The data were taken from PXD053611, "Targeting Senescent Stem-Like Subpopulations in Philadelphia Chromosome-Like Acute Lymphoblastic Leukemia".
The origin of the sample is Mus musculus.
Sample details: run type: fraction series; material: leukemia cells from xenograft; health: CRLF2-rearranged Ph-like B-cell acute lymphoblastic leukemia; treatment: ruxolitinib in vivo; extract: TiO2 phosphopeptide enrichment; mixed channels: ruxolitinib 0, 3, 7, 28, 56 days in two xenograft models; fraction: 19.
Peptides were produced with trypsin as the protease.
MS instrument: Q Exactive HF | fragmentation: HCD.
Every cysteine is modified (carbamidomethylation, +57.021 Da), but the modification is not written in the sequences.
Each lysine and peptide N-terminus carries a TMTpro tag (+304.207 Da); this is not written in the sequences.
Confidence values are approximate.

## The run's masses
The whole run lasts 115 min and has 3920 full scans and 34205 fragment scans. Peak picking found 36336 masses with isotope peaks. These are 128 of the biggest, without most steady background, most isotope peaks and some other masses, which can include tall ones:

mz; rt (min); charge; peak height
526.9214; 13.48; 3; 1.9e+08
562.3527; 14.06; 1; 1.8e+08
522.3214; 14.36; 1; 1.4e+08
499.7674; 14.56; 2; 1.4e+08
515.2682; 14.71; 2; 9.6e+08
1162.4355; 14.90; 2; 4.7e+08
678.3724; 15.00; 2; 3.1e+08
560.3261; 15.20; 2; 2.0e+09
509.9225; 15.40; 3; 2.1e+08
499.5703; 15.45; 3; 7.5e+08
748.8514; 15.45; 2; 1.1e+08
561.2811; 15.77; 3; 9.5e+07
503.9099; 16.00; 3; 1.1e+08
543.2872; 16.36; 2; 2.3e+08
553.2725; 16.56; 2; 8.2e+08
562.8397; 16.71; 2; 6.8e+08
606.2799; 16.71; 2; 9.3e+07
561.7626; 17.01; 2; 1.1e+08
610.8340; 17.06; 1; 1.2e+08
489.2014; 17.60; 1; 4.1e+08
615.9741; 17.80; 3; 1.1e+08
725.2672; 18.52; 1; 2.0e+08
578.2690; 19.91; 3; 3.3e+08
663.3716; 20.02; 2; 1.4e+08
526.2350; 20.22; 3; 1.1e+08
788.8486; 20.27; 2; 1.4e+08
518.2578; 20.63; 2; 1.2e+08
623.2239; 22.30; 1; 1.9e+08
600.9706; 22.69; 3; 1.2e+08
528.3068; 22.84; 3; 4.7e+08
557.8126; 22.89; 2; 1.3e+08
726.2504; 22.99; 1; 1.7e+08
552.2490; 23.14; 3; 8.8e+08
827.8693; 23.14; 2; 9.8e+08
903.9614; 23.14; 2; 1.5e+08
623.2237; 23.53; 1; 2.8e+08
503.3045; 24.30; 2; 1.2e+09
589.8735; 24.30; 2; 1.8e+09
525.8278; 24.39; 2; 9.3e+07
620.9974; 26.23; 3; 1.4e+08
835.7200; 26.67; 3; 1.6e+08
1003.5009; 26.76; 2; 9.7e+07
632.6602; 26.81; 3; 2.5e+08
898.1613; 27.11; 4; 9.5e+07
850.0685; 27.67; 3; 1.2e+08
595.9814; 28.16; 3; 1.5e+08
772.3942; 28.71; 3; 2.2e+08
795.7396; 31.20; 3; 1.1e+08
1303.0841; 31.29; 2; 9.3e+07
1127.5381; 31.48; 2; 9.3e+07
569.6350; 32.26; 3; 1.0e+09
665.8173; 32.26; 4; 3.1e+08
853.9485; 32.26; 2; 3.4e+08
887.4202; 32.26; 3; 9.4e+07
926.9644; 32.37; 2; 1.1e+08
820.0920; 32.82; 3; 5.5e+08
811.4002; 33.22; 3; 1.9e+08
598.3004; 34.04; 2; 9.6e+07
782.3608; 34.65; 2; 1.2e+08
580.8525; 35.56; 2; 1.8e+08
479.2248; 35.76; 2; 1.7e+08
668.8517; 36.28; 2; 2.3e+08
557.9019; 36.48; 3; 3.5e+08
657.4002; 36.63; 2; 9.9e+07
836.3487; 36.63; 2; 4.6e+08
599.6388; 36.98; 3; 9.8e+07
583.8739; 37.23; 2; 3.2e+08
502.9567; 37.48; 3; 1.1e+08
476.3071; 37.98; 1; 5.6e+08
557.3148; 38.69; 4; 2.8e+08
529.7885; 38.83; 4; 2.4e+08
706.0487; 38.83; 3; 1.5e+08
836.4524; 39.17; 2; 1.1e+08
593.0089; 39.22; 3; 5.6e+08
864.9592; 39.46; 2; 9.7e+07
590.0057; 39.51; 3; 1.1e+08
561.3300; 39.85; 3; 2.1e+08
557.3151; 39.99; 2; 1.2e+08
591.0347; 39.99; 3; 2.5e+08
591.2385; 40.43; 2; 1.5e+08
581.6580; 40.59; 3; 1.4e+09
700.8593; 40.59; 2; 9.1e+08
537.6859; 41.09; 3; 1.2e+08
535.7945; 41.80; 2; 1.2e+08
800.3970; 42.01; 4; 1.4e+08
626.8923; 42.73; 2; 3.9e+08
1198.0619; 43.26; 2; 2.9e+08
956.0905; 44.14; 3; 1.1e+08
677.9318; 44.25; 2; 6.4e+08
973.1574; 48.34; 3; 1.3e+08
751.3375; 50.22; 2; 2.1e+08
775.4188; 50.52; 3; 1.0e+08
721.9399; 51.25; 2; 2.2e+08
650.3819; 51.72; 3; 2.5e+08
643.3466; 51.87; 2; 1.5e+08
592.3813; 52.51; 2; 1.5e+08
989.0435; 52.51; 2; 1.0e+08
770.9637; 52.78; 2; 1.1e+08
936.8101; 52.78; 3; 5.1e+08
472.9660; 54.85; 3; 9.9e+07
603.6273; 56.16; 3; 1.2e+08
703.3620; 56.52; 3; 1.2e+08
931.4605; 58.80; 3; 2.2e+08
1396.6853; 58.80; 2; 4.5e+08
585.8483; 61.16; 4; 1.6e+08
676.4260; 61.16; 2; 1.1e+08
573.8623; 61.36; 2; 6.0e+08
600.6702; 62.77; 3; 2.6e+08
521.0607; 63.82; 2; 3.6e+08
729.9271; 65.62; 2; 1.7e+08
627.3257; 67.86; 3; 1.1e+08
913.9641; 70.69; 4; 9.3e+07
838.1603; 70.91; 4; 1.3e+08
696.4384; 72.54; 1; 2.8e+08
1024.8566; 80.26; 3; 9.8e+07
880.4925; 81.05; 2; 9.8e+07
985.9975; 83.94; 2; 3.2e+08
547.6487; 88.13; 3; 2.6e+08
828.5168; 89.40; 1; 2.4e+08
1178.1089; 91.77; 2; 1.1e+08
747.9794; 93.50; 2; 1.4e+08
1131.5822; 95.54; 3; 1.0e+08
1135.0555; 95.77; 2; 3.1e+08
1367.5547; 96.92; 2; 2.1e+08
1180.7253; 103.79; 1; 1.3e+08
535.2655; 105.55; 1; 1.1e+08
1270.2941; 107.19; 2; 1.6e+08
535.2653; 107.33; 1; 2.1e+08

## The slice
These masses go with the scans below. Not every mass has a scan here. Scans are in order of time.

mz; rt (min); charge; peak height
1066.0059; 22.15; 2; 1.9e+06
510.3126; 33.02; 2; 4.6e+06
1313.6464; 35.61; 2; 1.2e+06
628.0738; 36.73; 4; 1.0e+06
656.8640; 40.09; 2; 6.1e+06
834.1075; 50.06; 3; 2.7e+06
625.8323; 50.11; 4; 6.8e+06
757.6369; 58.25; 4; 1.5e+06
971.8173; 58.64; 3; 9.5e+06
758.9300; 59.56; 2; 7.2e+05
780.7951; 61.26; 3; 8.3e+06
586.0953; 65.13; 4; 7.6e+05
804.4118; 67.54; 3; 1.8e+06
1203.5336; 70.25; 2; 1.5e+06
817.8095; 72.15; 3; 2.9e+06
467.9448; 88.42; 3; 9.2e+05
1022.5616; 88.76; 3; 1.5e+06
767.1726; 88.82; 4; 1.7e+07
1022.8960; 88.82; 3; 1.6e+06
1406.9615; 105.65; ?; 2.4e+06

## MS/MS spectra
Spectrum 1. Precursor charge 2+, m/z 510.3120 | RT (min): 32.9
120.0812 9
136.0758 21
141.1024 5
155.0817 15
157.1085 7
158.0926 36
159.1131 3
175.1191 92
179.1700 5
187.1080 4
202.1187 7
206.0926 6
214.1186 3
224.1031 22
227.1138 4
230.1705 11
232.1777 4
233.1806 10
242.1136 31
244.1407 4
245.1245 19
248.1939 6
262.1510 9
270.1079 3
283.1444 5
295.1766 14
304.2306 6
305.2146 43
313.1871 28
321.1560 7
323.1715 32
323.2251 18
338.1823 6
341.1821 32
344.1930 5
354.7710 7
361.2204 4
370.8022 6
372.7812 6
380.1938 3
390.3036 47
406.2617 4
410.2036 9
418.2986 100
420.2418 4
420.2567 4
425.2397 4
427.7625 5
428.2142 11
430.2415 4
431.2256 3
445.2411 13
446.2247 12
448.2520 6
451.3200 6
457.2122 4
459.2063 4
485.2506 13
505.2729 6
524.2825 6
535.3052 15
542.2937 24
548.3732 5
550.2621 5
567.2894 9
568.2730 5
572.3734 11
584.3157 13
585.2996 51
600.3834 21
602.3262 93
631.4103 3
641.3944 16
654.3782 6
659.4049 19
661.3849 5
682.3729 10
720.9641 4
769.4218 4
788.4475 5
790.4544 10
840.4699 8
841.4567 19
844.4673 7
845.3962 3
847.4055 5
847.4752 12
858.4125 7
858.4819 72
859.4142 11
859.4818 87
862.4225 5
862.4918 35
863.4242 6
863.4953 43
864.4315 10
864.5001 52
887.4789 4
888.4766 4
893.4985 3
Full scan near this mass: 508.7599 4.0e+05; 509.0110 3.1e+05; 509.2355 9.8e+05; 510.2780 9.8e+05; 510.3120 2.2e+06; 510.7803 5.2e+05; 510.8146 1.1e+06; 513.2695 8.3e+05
Best match: IPGSVSR (prob. 99%)
Labelled peaks:
418.30 b1+
602.33 y6+
175.12 y1+
585.30 y6-NH3+
390.30 a1+
305.21 whole tag
158.09 y1-NH3+
341.18 int. PGSV
242.11 int. PGS
224.10 int. PGS-H2O
659.40 b4+
245.12 y2-NH3+
641.39 b4-H2O+
584.32 y6-H2O+
428.21 int. PGSVS
572.37 b3+
262.15 y2+
157.11 y1-H2O+
448.25 y4+
505.27 y5+
344.19 y3-NH3+
361.22 y3+
244.14 y2-H2O+
430.24 y4-H2O+
631.41 a4+
431.23 y4-NH3+

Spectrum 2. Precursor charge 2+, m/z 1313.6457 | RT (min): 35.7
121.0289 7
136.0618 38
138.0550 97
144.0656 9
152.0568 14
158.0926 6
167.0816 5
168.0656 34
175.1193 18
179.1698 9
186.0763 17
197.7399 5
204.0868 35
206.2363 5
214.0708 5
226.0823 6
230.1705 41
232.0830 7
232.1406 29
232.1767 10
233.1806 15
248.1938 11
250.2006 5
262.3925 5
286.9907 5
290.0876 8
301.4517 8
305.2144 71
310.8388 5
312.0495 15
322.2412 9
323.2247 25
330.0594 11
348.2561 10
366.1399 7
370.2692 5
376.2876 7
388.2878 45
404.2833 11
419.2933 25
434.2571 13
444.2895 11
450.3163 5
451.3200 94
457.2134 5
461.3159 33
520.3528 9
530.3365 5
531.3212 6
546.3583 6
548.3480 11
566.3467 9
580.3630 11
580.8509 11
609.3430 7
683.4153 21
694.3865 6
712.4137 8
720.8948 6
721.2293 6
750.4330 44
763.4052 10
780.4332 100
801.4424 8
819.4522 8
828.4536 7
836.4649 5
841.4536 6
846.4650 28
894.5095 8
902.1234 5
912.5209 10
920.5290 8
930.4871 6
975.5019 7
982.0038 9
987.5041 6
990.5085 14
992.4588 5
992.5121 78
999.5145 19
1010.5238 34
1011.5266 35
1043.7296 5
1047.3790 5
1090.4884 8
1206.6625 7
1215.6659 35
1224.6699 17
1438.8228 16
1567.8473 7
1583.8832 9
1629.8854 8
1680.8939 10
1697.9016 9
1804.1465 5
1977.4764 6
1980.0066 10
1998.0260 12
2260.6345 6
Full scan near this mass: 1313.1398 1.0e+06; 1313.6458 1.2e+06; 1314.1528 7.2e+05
Best match: RSYS[+79.9663]PDGKES[+79.9663]PSDK picked at isotope +1 (prob. 85%)
Labelled peaks:
780.43 b4-H3PO4+
451.32 y1+
992.51 b6-H3PO4+
305.21 whole tag
750.43 y4+
461.32 b1+
683.42 a3+
548.35 b2+
520.35 a2+
566.35 y2+
819.45 y5-H3PO4+
1090.49 b6+
694.39 b3-NH3+
531.32 b2-NH3+
530.34 b2-H2O+

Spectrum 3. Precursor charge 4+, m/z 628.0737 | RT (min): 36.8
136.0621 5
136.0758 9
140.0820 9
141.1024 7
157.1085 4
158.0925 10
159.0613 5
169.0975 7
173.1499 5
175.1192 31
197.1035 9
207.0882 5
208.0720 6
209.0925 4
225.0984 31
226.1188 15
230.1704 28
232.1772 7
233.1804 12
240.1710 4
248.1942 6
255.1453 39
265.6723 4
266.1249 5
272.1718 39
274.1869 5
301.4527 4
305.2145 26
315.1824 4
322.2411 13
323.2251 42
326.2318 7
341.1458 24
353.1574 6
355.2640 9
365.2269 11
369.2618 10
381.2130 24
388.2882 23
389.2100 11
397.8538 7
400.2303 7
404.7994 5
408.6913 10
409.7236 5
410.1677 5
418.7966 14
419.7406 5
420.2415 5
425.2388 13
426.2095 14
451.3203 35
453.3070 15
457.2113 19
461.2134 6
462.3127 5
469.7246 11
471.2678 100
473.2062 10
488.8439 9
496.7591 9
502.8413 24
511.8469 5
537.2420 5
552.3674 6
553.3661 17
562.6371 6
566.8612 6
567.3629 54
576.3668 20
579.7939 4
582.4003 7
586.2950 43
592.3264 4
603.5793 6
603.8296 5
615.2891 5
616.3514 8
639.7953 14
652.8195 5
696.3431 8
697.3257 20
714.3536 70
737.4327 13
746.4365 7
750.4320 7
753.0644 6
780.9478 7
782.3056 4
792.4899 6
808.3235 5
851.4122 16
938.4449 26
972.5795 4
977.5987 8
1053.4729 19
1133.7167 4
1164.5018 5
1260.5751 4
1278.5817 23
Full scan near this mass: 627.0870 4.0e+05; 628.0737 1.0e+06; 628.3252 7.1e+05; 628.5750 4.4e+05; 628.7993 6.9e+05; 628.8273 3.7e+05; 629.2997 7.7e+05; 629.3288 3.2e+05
Best match: KVS[+79.9663]VEPQDSHQDAQPR (prob. 99%)
Labelled peaks:
471.27 y4+
714.35 y6+
567.36 b5-H3PO4++
586.30 y5+
255.15 y2-NH3+
272.17 y2+
225.10 int. SH
175.12 y1+
305.21 whole tag
938.44 y8+
341.15 int. PQD
502.84 b4-H3PO4++
1278.58 y11+
697.33 y6-NH3+
1053.47 y9+
851.41 y7+
453.31 b3-H3PO4++
226.12 int. PQ
639.80 y11++
418.80 b2++
426.21 y7++
737.43 b8-H3PO4++
469.72 y8++
369.26 b1++
158.09 y1-NH3+
197.10 int. SH-CO
616.35 b5++
696.34 y6-H2O+
400.23 y3+
780.95 b9-H3PO4++
353.16 int. SHQ
603.58 p-H3PO4++++
461.21 y8-NH3++
1164.50 y10-NH3+
207.09 int. SH-H2O
603.83 p-H3PO4++++ iso1
266.12 int. HQ
157.11 y1-H2O+
1133.72 b5-H3PO4+
1260.58 y11-H2O+

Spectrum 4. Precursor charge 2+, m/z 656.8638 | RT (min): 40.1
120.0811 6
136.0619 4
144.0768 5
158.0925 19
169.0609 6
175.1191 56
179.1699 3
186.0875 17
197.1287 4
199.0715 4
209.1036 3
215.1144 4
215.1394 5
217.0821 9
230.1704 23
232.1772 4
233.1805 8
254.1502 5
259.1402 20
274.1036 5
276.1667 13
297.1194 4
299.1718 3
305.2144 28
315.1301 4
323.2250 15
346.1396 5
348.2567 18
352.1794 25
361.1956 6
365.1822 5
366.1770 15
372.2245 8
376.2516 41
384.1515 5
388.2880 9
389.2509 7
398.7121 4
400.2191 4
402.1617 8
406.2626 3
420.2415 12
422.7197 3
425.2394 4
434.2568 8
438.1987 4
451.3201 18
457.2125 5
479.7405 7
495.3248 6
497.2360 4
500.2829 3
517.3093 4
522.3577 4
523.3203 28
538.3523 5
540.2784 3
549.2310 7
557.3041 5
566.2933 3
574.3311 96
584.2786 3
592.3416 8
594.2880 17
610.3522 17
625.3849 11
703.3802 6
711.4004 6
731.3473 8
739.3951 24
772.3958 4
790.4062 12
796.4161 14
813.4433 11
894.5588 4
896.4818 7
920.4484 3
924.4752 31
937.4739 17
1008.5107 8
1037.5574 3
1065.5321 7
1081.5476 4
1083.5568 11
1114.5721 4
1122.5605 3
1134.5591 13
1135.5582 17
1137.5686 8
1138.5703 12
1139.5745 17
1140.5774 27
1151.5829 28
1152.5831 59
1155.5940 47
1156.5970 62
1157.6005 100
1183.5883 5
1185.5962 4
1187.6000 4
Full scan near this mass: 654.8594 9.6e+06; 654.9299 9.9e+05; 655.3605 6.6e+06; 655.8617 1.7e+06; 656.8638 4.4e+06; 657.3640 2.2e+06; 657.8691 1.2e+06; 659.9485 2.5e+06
Best match: AFSEGQITR (prob. 99%)
Labelled peaks:
574.33 y5+
175.12 y1+
376.25 b1+
924.48 b6+
305.21 whole tag
523.32 b2+
739.40 b4+
259.14 y2-NH3+
158.09 y1-NH3+
348.26 a1+
937.47 y8+
610.35 b3+
796.42 b5+
276.17 y2+
790.41 y7+
372.22 y3-NH3+
402.16 int. SEGQ
592.34 b3-H2O+
389.25 y3+
896.48 a6+
120.08 imm. F
703.38 y6+
711.40 a4+
495.32 a2+
557.30 y5-NH3+
274.10 int. SEG
297.12 int. EGQ-H2O
315.13 int. EGQ
400.22 int. GQIT
772.40 y7-H2O+
517.31 y4+
500.28 y4-NH3+
920.45 y8-NH3+
1037.56 b7+
299.17 int. GQI

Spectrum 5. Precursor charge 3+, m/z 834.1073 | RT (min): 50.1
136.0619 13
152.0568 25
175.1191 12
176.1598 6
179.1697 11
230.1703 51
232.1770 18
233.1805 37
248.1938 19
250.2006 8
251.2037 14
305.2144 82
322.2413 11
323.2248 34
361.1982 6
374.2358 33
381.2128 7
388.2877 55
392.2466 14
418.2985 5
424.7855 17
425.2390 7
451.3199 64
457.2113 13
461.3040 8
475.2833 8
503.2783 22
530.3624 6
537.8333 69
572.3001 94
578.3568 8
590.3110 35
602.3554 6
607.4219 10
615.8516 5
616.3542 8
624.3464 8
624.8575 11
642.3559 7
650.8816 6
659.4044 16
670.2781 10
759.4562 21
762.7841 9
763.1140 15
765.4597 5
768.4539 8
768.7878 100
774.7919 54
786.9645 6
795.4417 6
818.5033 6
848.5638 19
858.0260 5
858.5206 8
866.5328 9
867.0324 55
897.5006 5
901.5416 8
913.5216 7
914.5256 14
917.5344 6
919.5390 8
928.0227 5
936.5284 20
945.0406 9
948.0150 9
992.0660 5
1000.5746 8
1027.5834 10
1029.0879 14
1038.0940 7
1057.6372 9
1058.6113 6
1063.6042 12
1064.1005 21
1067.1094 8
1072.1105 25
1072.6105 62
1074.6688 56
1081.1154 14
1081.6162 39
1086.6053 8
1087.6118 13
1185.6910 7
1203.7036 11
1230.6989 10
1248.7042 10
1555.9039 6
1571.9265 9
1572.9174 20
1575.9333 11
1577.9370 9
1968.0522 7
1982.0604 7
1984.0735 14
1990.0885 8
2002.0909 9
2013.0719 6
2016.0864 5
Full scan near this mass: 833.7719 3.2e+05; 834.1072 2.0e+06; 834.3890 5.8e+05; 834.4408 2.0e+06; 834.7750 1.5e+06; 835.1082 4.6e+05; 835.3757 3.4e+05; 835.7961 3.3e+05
Best match: S[+79.9663]ES[+79.9663]PKEPEQLRK (prob. 99%)
Labelled peaks:
305.21 whole tag
537.83 y6++
451.32 y1+
1074.67 y6+
867.03 y9++
503.28 b2-H3PO4+
848.56 y4+
424.79 y4++
659.40 int. PKE
1203.70 y7+
607.42 y2+
670.28 b3-H3PO4+
1057.64 y6-NH3+
624.35 int. PEQLR
858.52 y9-NH3++
578.36 y9+++
901.54 y10-H3PO4++
1185.69 y7-H2O+
602.36 y7++
818.50 y8++
858.03 y9-H2O++

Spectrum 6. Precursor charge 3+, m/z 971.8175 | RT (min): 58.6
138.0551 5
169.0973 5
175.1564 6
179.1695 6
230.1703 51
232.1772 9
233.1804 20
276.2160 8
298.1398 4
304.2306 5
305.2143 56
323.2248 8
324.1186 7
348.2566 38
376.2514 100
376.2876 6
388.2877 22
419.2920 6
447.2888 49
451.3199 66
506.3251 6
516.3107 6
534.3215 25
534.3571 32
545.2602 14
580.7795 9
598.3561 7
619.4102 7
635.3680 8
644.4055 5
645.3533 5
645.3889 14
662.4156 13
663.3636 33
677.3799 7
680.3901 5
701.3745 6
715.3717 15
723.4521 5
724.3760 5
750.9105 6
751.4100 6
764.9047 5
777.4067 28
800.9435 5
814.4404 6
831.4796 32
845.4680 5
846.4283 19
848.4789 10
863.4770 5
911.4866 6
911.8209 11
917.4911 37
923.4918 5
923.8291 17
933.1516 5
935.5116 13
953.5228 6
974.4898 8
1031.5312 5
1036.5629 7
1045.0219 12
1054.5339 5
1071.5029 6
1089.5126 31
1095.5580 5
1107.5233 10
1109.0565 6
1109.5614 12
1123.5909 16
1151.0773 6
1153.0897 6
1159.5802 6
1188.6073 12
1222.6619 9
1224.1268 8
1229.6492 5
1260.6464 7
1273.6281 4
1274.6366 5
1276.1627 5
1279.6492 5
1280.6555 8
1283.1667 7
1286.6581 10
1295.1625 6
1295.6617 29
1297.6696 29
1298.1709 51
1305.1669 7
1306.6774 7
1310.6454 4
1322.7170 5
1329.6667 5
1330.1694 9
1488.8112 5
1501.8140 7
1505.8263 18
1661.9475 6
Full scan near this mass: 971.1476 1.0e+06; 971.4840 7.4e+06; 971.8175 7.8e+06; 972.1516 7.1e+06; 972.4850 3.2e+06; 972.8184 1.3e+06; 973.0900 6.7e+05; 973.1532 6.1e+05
Best match: AASENS[+79.9663]QDAFRVVSTSGEQLK picked at isotope +1 (prob. 55%); alternatively AASENSQDAFRVVS[+79.9663]TSGEQ[+0.9840]LK (prob. 5%)
Labelled peaks (best match):
376.25 b1+
451.32 y1+
305.21 whole tag
447.29 b2+
348.26 a1+
663.36 b4+
1089.51 b8-H3PO4+
777.41 b5+
534.32 b3+
846.43 b6-H3PO4+
635.37 a4+
974.49 b7-H3PO4+
516.31 b3-H2O+
419.29 a2+
506.33 a3+
645.35 b4-H2O+

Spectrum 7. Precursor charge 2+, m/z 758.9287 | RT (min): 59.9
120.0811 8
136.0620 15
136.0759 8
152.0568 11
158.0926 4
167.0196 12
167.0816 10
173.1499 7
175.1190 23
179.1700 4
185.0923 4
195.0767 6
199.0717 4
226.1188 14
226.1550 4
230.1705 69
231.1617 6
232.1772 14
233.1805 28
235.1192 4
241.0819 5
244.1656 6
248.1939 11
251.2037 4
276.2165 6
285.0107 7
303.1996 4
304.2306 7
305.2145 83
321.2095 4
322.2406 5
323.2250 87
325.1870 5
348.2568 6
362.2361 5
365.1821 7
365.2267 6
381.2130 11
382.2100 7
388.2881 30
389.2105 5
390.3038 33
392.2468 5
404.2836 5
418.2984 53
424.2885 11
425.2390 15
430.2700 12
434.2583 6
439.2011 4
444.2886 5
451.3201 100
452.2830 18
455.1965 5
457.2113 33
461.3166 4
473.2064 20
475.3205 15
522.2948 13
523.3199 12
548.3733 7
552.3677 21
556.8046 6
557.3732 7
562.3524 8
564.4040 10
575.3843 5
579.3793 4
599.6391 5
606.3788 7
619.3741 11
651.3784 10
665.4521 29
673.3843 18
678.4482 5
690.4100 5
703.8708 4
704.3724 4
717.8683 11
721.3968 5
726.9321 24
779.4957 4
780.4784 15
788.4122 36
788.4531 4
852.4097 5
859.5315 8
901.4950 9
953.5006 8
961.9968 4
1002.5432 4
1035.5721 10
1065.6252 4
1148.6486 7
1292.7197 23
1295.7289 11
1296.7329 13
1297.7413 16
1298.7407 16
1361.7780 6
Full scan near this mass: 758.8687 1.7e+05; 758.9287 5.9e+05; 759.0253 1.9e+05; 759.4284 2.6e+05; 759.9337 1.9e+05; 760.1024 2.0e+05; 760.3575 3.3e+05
Best match: LGM[+15.9949]DDLTK (prob. 99%)
Labelled peaks:
451.32 y1+
305.21 whole tag
418.30 b1+
788.41 b5-CH4SO+
390.30 a1+
665.45 y3+
726.93 p-CH4SO++
552.37 y2+
673.38 b4-CH4SO+
780.48 y4+
475.32 b2+
901.50 b6-CH4SO+
852.41 b5+
1002.54 b7-CH4SO+

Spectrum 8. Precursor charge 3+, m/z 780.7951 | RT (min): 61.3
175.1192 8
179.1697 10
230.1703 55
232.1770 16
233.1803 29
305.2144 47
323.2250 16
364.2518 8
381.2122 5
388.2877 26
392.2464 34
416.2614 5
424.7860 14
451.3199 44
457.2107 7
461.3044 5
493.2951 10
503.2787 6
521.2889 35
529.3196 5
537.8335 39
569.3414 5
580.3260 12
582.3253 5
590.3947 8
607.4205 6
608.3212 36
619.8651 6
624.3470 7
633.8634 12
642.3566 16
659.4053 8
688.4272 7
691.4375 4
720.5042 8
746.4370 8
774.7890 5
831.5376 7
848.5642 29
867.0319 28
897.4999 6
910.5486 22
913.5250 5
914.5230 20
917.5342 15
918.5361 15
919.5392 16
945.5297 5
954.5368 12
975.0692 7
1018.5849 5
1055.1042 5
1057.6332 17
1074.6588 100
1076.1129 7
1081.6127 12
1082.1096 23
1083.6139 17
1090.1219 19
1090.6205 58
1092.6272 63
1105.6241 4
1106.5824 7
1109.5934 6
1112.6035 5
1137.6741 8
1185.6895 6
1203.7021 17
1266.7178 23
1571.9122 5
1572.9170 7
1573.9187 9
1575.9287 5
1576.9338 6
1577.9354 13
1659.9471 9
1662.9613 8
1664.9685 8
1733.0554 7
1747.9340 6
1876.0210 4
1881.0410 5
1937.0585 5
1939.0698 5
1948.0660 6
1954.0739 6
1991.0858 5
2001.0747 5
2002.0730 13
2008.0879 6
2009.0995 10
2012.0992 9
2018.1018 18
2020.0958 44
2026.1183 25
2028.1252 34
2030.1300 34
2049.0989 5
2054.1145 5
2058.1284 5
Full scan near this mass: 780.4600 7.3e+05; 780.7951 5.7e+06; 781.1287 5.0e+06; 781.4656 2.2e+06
Against scan 5, this peptide measures about 159.94 Da lighter. Recurring here: that scan's y1+, y2+, y4+, y4++, y6+, y6++, y7+ and y9++.
Best match: SESPKEPEQLRK (prob. 99%)
Labelled peaks:
1074.66 y6+
305.21 whole tag
451.32 y1+
537.83 y6++
608.32 b3+
521.29 b2+
392.25 b1+
848.56 y4+
867.03 y9++
1266.72 b6+
910.55 y10++
1203.70 y7+
1057.63 y6-NH3+
424.79 y4++
633.86 b6++
580.33 a3+
493.30 a2+
746.44 int. ESPK
590.39 y2-NH3+
1137.67 b5+
659.41 int. PKE
364.25 a1+
720.50 y3+
831.54 y4-NH3+
1733.06 y9+
975.07 y11++
624.35 int. PEQLR
1185.69 y7-H2O+
607.42 y2+
503.28 b2-H2O+
774.79 p-H2O+++
945.53 b11++
529.32 y6-NH3++
569.34 b5++

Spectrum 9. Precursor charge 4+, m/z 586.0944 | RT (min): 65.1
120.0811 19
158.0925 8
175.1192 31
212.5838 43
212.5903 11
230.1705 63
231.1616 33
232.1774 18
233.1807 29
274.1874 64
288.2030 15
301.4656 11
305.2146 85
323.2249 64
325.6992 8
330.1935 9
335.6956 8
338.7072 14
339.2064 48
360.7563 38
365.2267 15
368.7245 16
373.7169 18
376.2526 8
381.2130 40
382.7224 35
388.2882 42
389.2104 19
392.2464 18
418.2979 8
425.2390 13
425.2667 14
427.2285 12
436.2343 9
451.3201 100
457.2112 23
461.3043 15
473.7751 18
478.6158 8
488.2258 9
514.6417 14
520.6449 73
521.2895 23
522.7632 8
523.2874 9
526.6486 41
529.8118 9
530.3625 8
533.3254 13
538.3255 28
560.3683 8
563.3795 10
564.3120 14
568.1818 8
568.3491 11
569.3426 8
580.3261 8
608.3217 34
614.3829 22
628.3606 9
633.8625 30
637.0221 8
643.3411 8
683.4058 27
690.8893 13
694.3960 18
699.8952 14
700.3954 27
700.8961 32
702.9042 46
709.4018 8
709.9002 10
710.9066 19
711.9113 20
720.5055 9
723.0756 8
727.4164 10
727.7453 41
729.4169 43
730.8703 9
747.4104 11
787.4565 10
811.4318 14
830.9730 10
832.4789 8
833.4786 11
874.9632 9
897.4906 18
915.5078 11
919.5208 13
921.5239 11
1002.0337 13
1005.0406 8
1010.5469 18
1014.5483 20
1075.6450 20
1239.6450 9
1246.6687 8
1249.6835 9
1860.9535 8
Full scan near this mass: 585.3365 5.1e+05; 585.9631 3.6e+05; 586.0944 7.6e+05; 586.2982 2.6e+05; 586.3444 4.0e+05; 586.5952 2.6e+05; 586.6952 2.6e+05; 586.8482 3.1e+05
Relative to scan 8, this peptide measures about 0.99 Da heavier. Shared peaks include that scan's b1+, b2+, b3+, b5++, b6++, y1+ and y3+. Moved by the same mass, divided by the ion's charge: that scan's y6+ to 1075.65, y6++ to 538.33.
Best match: SESPKEPEQ[+0.9840]LRK (prob. 95%)
Labelled peaks:
451.32 y1+
305.21 whole tag
360.76 y3++
608.32 b3+
633.86 b6++
538.33 y6++
521.29 b2+
1075.65 y6+
392.25 b1+
811.43 b9++
1249.68 b6-NH3+
529.81 y6-NH3++
720.51 y3+
569.34 b5++
580.33 a3+

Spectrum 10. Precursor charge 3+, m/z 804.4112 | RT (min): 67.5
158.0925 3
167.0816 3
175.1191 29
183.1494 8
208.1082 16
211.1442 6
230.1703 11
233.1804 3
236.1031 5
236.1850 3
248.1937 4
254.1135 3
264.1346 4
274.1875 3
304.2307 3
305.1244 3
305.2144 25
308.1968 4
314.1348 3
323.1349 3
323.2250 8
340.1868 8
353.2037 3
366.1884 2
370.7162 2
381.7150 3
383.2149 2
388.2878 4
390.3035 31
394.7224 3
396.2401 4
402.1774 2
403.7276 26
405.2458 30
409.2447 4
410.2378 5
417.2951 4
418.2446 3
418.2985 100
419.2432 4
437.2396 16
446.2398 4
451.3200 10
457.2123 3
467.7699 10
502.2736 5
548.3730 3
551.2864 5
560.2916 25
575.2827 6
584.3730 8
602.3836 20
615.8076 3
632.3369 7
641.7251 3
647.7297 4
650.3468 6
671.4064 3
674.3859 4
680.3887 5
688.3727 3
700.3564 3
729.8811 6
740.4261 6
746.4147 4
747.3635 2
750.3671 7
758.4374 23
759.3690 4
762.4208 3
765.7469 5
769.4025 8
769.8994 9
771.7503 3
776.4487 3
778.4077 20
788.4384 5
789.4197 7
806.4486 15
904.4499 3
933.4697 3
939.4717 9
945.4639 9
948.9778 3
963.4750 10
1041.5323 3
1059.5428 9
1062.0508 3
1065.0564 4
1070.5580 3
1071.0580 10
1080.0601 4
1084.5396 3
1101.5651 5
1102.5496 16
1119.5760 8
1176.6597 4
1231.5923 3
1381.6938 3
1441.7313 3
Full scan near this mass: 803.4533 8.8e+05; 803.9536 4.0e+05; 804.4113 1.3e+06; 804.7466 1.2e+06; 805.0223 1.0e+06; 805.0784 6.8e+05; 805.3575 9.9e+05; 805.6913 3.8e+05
Best match: LPSSS[+79.9663]PPLEPTDTSVTSRR (prob. 85%); alternatively LPSS[+79.9663]SPPLEPTDTSVTSRR (prob. 10%)
The peaks do not settle the modification site.
Labelled peaks (best match):
418.30 b1+
390.30 a1+
175.12 y1+
403.73 y7++
560.29 y10++
305.21 whole tag
758.44 b5-H3PO4+
602.38 b3+
778.41 y14++
437.24 int. PPLE
1102.55 y10-NH3+
806.45 y7+
769.90 y14-NH3++
1119.58 y10+
183.15 int. PL-CO
340.19 int. PLE
584.37 b3-H2O+
769.40 y14-H2O++
789.42 y7-NH3+
729.88 y13++
211.14 int. PL
551.29 y10-H2O++
502.27 y4-NH3+
1101.57 y10-H2O+
788.44 y7-H2O+
308.20 int. PPL
615.81 y11-H2O++
314.13 int. PTD
394.72 y7-H2O++
688.37 y6-NH3+
1441.73 y13-NH3+
1231.59 y11-NH3+
904.45 y8-NH3+
671.41 b4-H2O+
771.75 p-H3PO4+++
353.20 y6++
158.09 y1-NH3+

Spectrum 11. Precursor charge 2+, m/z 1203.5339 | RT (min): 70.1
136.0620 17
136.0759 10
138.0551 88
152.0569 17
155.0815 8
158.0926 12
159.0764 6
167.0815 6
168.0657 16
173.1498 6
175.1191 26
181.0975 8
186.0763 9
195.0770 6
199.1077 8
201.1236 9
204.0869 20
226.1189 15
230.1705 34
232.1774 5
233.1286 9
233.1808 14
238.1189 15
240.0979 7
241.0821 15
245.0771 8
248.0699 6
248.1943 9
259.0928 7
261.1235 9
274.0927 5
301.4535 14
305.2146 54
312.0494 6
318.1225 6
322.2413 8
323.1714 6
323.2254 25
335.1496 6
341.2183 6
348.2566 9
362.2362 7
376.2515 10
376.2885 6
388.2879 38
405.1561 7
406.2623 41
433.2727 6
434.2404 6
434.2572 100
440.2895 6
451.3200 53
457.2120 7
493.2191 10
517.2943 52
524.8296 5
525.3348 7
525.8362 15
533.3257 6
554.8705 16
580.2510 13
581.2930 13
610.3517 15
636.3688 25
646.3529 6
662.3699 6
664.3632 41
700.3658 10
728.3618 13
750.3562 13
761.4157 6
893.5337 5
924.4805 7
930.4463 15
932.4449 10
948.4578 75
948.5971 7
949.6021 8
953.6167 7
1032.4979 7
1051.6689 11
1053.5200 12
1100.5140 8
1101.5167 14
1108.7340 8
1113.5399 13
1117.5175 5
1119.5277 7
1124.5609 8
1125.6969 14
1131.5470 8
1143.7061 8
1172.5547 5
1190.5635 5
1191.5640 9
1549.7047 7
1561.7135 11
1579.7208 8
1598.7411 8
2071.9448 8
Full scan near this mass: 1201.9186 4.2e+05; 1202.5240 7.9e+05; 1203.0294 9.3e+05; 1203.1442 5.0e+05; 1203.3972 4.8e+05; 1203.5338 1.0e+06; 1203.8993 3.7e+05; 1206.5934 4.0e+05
Best match: EM[+15.9949]FPYEAST[+79.9663]PTGISASCR picked at isotope +2 (prob. 55%); alternatively EM[+15.9949]FPYEAS[+79.9663]TPTGISASCR picked at isotope +2 (prob. 40%)
The peaks do not settle the modification site.
Labelled peaks (best match):
434.26 b1+
948.46 y9+
305.21 whole tag
517.29 b2-CH4SO+
406.26 a1+
664.36 b3-CH4SO+
175.12 y1+
930.45 y9-H2O+
581.29 b2+
580.25 y5+
728.36 b3+
750.36 y7+
158.09 y1-NH3+
1053.52 b6-CH4SO+
700.37 a3+
493.22 y4+
136.08 imm. Y
1124.56 b7-CH4SO+
405.16 y3-NH3+
924.48 b5-CH4SO+
318.12 y2-NH3+
335.15 y2+
761.42 b4-CH4SO+
1117.52 b6+

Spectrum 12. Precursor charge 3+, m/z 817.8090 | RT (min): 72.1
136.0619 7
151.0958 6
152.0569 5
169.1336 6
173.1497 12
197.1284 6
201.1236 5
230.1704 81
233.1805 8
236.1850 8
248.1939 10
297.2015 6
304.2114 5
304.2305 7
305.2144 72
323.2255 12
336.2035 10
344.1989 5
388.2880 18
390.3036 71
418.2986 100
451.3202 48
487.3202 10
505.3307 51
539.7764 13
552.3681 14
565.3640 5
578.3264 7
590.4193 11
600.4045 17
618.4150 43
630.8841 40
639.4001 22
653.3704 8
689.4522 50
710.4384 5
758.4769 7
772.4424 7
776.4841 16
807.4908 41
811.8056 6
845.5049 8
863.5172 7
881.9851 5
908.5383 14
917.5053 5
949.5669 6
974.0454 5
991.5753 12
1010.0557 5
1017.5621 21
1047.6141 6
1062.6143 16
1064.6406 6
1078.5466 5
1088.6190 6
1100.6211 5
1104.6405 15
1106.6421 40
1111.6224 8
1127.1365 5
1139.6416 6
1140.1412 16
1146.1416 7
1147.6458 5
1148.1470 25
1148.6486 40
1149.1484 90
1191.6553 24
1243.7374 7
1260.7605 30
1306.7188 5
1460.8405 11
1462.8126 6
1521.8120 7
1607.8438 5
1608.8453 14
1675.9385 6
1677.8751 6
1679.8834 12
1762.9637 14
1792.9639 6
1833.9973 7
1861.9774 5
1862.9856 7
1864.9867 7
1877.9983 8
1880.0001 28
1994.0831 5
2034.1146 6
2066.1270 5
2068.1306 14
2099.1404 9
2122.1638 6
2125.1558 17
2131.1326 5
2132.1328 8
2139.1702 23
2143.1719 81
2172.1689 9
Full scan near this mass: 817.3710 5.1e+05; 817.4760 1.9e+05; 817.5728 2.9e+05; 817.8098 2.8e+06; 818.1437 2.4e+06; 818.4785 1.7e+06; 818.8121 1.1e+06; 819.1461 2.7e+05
Best match: ISLASSQAEPVRTPASTK (prob. 99%)
Labelled peaks:
418.30 b1+
305.21 whole tag
390.30 a1+
505.33 b2+
689.45 b4+
451.32 y1+
618.42 b3+
807.49 y5+
630.88 y9++
1260.76 y9+
1191.66 b9+
639.40 y3+
1017.56 y17++
600.40 b3-H2O+
776.48 b5+
1062.61 b8+
908.54 y6+
552.37 y2+
1762.96 y14+
991.58 b7+
1460.84 y11+
590.42 a3+
487.32 b2-H2O+
845.50 b6-H2O+
772.44 b12++
863.52 b6+
758.48 b5-H2O+
1834.00 y15+
1243.74 y9-NH3+
1675.94 y13+
811.81 p-H2O+++
1047.61 y7-NH3+
169.13 int. PV-CO
2034.11 y17+
197.13 int. PV
1064.64 y7+
917.51 y15++
881.99 y14++
710.44 y4+
201.12 int. SL
974.05 y16++

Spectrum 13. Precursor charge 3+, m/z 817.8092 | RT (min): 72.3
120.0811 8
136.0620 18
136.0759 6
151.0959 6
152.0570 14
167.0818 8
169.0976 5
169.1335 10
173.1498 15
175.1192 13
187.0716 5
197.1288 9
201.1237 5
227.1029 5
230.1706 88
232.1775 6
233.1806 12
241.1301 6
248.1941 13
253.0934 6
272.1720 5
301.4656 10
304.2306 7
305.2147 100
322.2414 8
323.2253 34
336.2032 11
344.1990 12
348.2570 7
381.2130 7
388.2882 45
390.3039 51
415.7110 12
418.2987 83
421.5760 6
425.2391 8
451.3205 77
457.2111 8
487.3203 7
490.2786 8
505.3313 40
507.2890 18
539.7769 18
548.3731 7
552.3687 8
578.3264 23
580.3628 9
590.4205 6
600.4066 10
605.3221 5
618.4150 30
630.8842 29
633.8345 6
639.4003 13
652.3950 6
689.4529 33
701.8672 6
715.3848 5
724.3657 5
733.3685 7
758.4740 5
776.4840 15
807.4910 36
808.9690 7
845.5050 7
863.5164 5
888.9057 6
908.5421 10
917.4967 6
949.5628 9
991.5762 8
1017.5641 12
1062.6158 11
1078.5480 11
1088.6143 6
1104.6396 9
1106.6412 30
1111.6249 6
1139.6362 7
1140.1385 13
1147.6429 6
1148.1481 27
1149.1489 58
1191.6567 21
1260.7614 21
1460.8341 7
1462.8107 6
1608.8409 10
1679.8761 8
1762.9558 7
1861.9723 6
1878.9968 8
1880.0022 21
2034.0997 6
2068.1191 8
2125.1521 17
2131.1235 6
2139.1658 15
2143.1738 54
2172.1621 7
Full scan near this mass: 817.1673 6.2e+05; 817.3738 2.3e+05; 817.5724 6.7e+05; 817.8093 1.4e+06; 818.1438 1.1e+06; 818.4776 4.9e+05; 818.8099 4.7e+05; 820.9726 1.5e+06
The same precursor as scan 12 and at about the same time. The peaks in common include that scan's y5+, y6+, y9+, y9++, y11+, y14+, y15++ and y17++.
Best match: ISLASSQAEPVRTPASTK (prob. 99%)
Labelled peaks:
305.21 whole tag
418.30 b1+
451.32 y1+
390.30 a1+
505.33 b2+
807.49 y5+
689.45 b4+
618.42 b3+
630.88 y9++
1260.76 y9+
1191.66 b9+
776.48 b5+
639.40 y3+
1017.56 y17++
1062.62 b8+
600.41 b3-H2O+
908.54 y6+
552.37 y2+
991.58 b7+
487.32 b2-H2O+
1460.83 y11+
1762.96 y14+
845.51 b6-H2O+
917.50 y15++
590.42 a3+
758.47 b5-H2O+
863.52 b6+

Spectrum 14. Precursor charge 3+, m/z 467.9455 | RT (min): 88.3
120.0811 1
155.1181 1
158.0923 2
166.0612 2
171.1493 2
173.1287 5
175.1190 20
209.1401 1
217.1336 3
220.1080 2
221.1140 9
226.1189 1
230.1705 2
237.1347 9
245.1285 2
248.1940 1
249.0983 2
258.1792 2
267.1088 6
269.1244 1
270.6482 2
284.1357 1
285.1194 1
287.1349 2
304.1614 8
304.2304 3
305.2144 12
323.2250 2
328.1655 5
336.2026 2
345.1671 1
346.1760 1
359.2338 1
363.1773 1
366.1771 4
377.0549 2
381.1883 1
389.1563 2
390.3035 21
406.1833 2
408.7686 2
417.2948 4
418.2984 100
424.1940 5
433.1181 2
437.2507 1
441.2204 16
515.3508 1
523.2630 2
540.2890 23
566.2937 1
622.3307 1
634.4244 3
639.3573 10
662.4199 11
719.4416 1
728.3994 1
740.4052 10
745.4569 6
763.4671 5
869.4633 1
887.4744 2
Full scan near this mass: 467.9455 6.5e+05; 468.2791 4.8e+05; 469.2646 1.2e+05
Best match: LPFTVVHER (prob. 99%)
Labelled peaks:
418.30 b1+
540.29 y4+
390.30 a1+
175.12 y1+
441.22 y3+
305.21 whole tag
662.42 b3+
639.36 y5+
740.41 y6+
237.13 int. VH
221.11 y3++
304.16 y2+
267.11 int. HE
745.46 b4-H2O+
328.17 int. PFT-H2O
424.19 y3-NH3+
763.47 b4+
366.18 int. VHE
634.42 a3+
217.13 int. PF-CO
887.47 y7+
336.20 int. VVH
270.65 y4++
523.26 y4-NH3+
249.10 int. HE-H2O
158.09 y1-NH3+
245.13 int. PF
287.13 y2-NH3+
120.08 imm. F
209.14 int. VH-CO
515.35 b2+
622.33 y5-NH3+
346.18 int. PFT
437.25 int. TVVH
869.46 y7-H2O+

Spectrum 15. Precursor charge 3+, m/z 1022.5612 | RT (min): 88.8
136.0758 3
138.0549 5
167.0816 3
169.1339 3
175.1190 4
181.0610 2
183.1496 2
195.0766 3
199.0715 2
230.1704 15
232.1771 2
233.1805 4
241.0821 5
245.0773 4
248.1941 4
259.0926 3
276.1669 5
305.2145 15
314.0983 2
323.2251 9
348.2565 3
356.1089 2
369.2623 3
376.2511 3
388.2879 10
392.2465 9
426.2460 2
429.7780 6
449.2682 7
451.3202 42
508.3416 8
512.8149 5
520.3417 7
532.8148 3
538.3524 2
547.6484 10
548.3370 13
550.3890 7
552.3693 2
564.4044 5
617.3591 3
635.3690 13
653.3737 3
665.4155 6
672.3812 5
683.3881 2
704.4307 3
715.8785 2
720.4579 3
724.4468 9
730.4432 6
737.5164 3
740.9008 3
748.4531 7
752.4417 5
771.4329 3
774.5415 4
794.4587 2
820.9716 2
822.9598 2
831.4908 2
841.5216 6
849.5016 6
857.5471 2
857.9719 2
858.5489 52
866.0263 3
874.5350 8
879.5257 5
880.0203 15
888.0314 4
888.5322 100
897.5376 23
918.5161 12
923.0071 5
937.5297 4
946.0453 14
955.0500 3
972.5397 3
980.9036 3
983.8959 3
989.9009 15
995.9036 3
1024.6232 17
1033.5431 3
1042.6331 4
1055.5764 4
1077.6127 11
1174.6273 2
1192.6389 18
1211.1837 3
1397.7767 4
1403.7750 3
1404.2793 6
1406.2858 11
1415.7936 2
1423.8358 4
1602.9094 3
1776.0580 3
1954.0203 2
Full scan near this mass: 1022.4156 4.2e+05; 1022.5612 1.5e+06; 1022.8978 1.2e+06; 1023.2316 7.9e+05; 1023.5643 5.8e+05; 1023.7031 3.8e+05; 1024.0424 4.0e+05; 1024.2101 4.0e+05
Best match: SGVSITIDDPVRTAQVPS[+79.9663]PPRGK (prob. 99%)
Labelled peaks:
888.53 y14-H3PO4++
858.55 y5+
451.32 y1+
1192.64 b9+
1024.62 y7-H3PO4+
989.90 p-H3PO4+++
305.21 whole tag
946.05 y15-H3PO4++
635.37 b4+
548.34 b3+
1077.61 b8+
392.25 b1+
508.34 y2+
520.34 a3+
748.45 b5+
449.27 b2+
849.50 b6+
841.52 y5-NH3+
429.78 y5++
730.44 b5-H2O+
512.81 y7-H3PO4++
923.01 b15++
1055.58 b18-H3PO4++
937.53 y14++
1423.84 y11-H3PO4+
617.36 b4-H2O+
653.37 int. PVRTAQ
1776.06 y14-H3PO4+
720.46 a5+
972.54 b16++
831.49 b6-H2O+
1174.63 b9-H2O+

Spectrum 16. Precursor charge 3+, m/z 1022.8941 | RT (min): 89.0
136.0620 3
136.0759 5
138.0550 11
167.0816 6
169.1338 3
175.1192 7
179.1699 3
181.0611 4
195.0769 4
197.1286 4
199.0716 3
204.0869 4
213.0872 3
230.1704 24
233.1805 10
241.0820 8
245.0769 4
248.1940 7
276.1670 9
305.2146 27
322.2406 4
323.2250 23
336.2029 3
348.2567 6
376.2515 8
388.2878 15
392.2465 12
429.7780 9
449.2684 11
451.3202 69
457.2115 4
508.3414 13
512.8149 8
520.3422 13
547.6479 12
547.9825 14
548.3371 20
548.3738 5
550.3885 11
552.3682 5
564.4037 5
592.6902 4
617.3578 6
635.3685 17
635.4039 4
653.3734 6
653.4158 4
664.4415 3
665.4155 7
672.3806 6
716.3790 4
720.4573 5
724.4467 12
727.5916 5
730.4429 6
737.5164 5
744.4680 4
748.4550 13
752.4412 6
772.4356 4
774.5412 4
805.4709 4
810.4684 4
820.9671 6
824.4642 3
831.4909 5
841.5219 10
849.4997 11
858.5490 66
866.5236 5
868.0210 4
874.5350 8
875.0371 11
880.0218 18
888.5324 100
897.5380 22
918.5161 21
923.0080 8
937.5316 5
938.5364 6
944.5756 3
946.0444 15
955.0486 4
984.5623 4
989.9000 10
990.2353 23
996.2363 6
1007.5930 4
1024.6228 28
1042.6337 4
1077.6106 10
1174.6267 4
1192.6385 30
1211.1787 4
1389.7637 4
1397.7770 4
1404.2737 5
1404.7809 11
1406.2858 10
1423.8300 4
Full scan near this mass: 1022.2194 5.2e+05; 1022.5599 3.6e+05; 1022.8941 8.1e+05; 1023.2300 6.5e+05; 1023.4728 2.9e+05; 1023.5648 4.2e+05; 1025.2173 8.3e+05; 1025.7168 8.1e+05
Best match: SGVSITIDDPVRTAQVPS[+79.9663]PPRGK picked at isotope +1 (prob. 99%)
Labelled peaks:
888.53 y14-H3PO4++
451.32 y1+
858.55 y5+
1192.64 b9+
1024.62 y7-H3PO4+
305.21 whole tag
990.24 p-H3PO4+++ iso1
548.34 b3+
635.37 b4+
946.04 y15-H3PO4++
508.34 y2+
748.46 b5+
520.34 a3+
392.25 b1+
849.50 b6+
449.27 b2+
1077.61 b8+
841.52 y5-NH3+
989.90 p-H3PO4+++
429.78 y5++
923.01 b15++
512.81 y7-H3PO4++
730.44 b5-H2O+
617.36 b4-H2O+
653.37 int. PVRTAQ
720.46 a5+
831.49 b6-H2O+
1423.83 y11-H3PO4+
1174.63 b9-H2O+
744.47 y4-NH3+
197.13 int. PV
664.44 y3+
944.58 b7-H2O+
213.09 int. DP
169.13 int. PV-CO

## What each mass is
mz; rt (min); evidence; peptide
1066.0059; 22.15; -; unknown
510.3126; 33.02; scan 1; IPGSVSR
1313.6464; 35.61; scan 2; RSYS[+79.9663]PDGKES[+79.9663]PSDK picked at isotope +1
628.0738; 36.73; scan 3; KVS[+79.9663]VEPQDSHQDAQPR
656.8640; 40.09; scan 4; AFSEGQITR
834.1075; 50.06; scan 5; S[+79.9663]ES[+79.9663]PKEPEQLRK
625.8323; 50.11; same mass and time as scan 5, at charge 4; S[+79.9663]ES[+79.9663]PKEPEQLRK
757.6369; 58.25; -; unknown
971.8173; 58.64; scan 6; AASENS[+79.9663]QDAFRVVSTSGEQLK picked at isotope +1 (uncertain)
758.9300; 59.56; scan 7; LGM[+15.9949]DDLTK
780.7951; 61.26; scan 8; SESPKEPEQLRK
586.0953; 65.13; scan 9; SESPKEPEQ[+0.9840]LRK
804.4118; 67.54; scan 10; LPSSS[+79.9663]PPLEPTDTSVTSRR (site uncertain)
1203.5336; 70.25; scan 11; EM[+15.9949]FPYEAST[+79.9663]PTGISASCR picked at isotope +2 (site uncertain)
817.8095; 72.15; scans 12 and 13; ISLASSQAEPVRTPASTK
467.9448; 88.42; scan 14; LPFTVVHER
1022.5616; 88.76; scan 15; SGVSITIDDPVRTAQVPS[+79.9663]PPRGK
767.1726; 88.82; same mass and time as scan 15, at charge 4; SGVSITIDDPVRTAQVPS[+79.9663]PPRGK
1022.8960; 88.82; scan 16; SGVSITIDDPVRTAQVPS[+79.9663]PPRGK picked at isotope +1
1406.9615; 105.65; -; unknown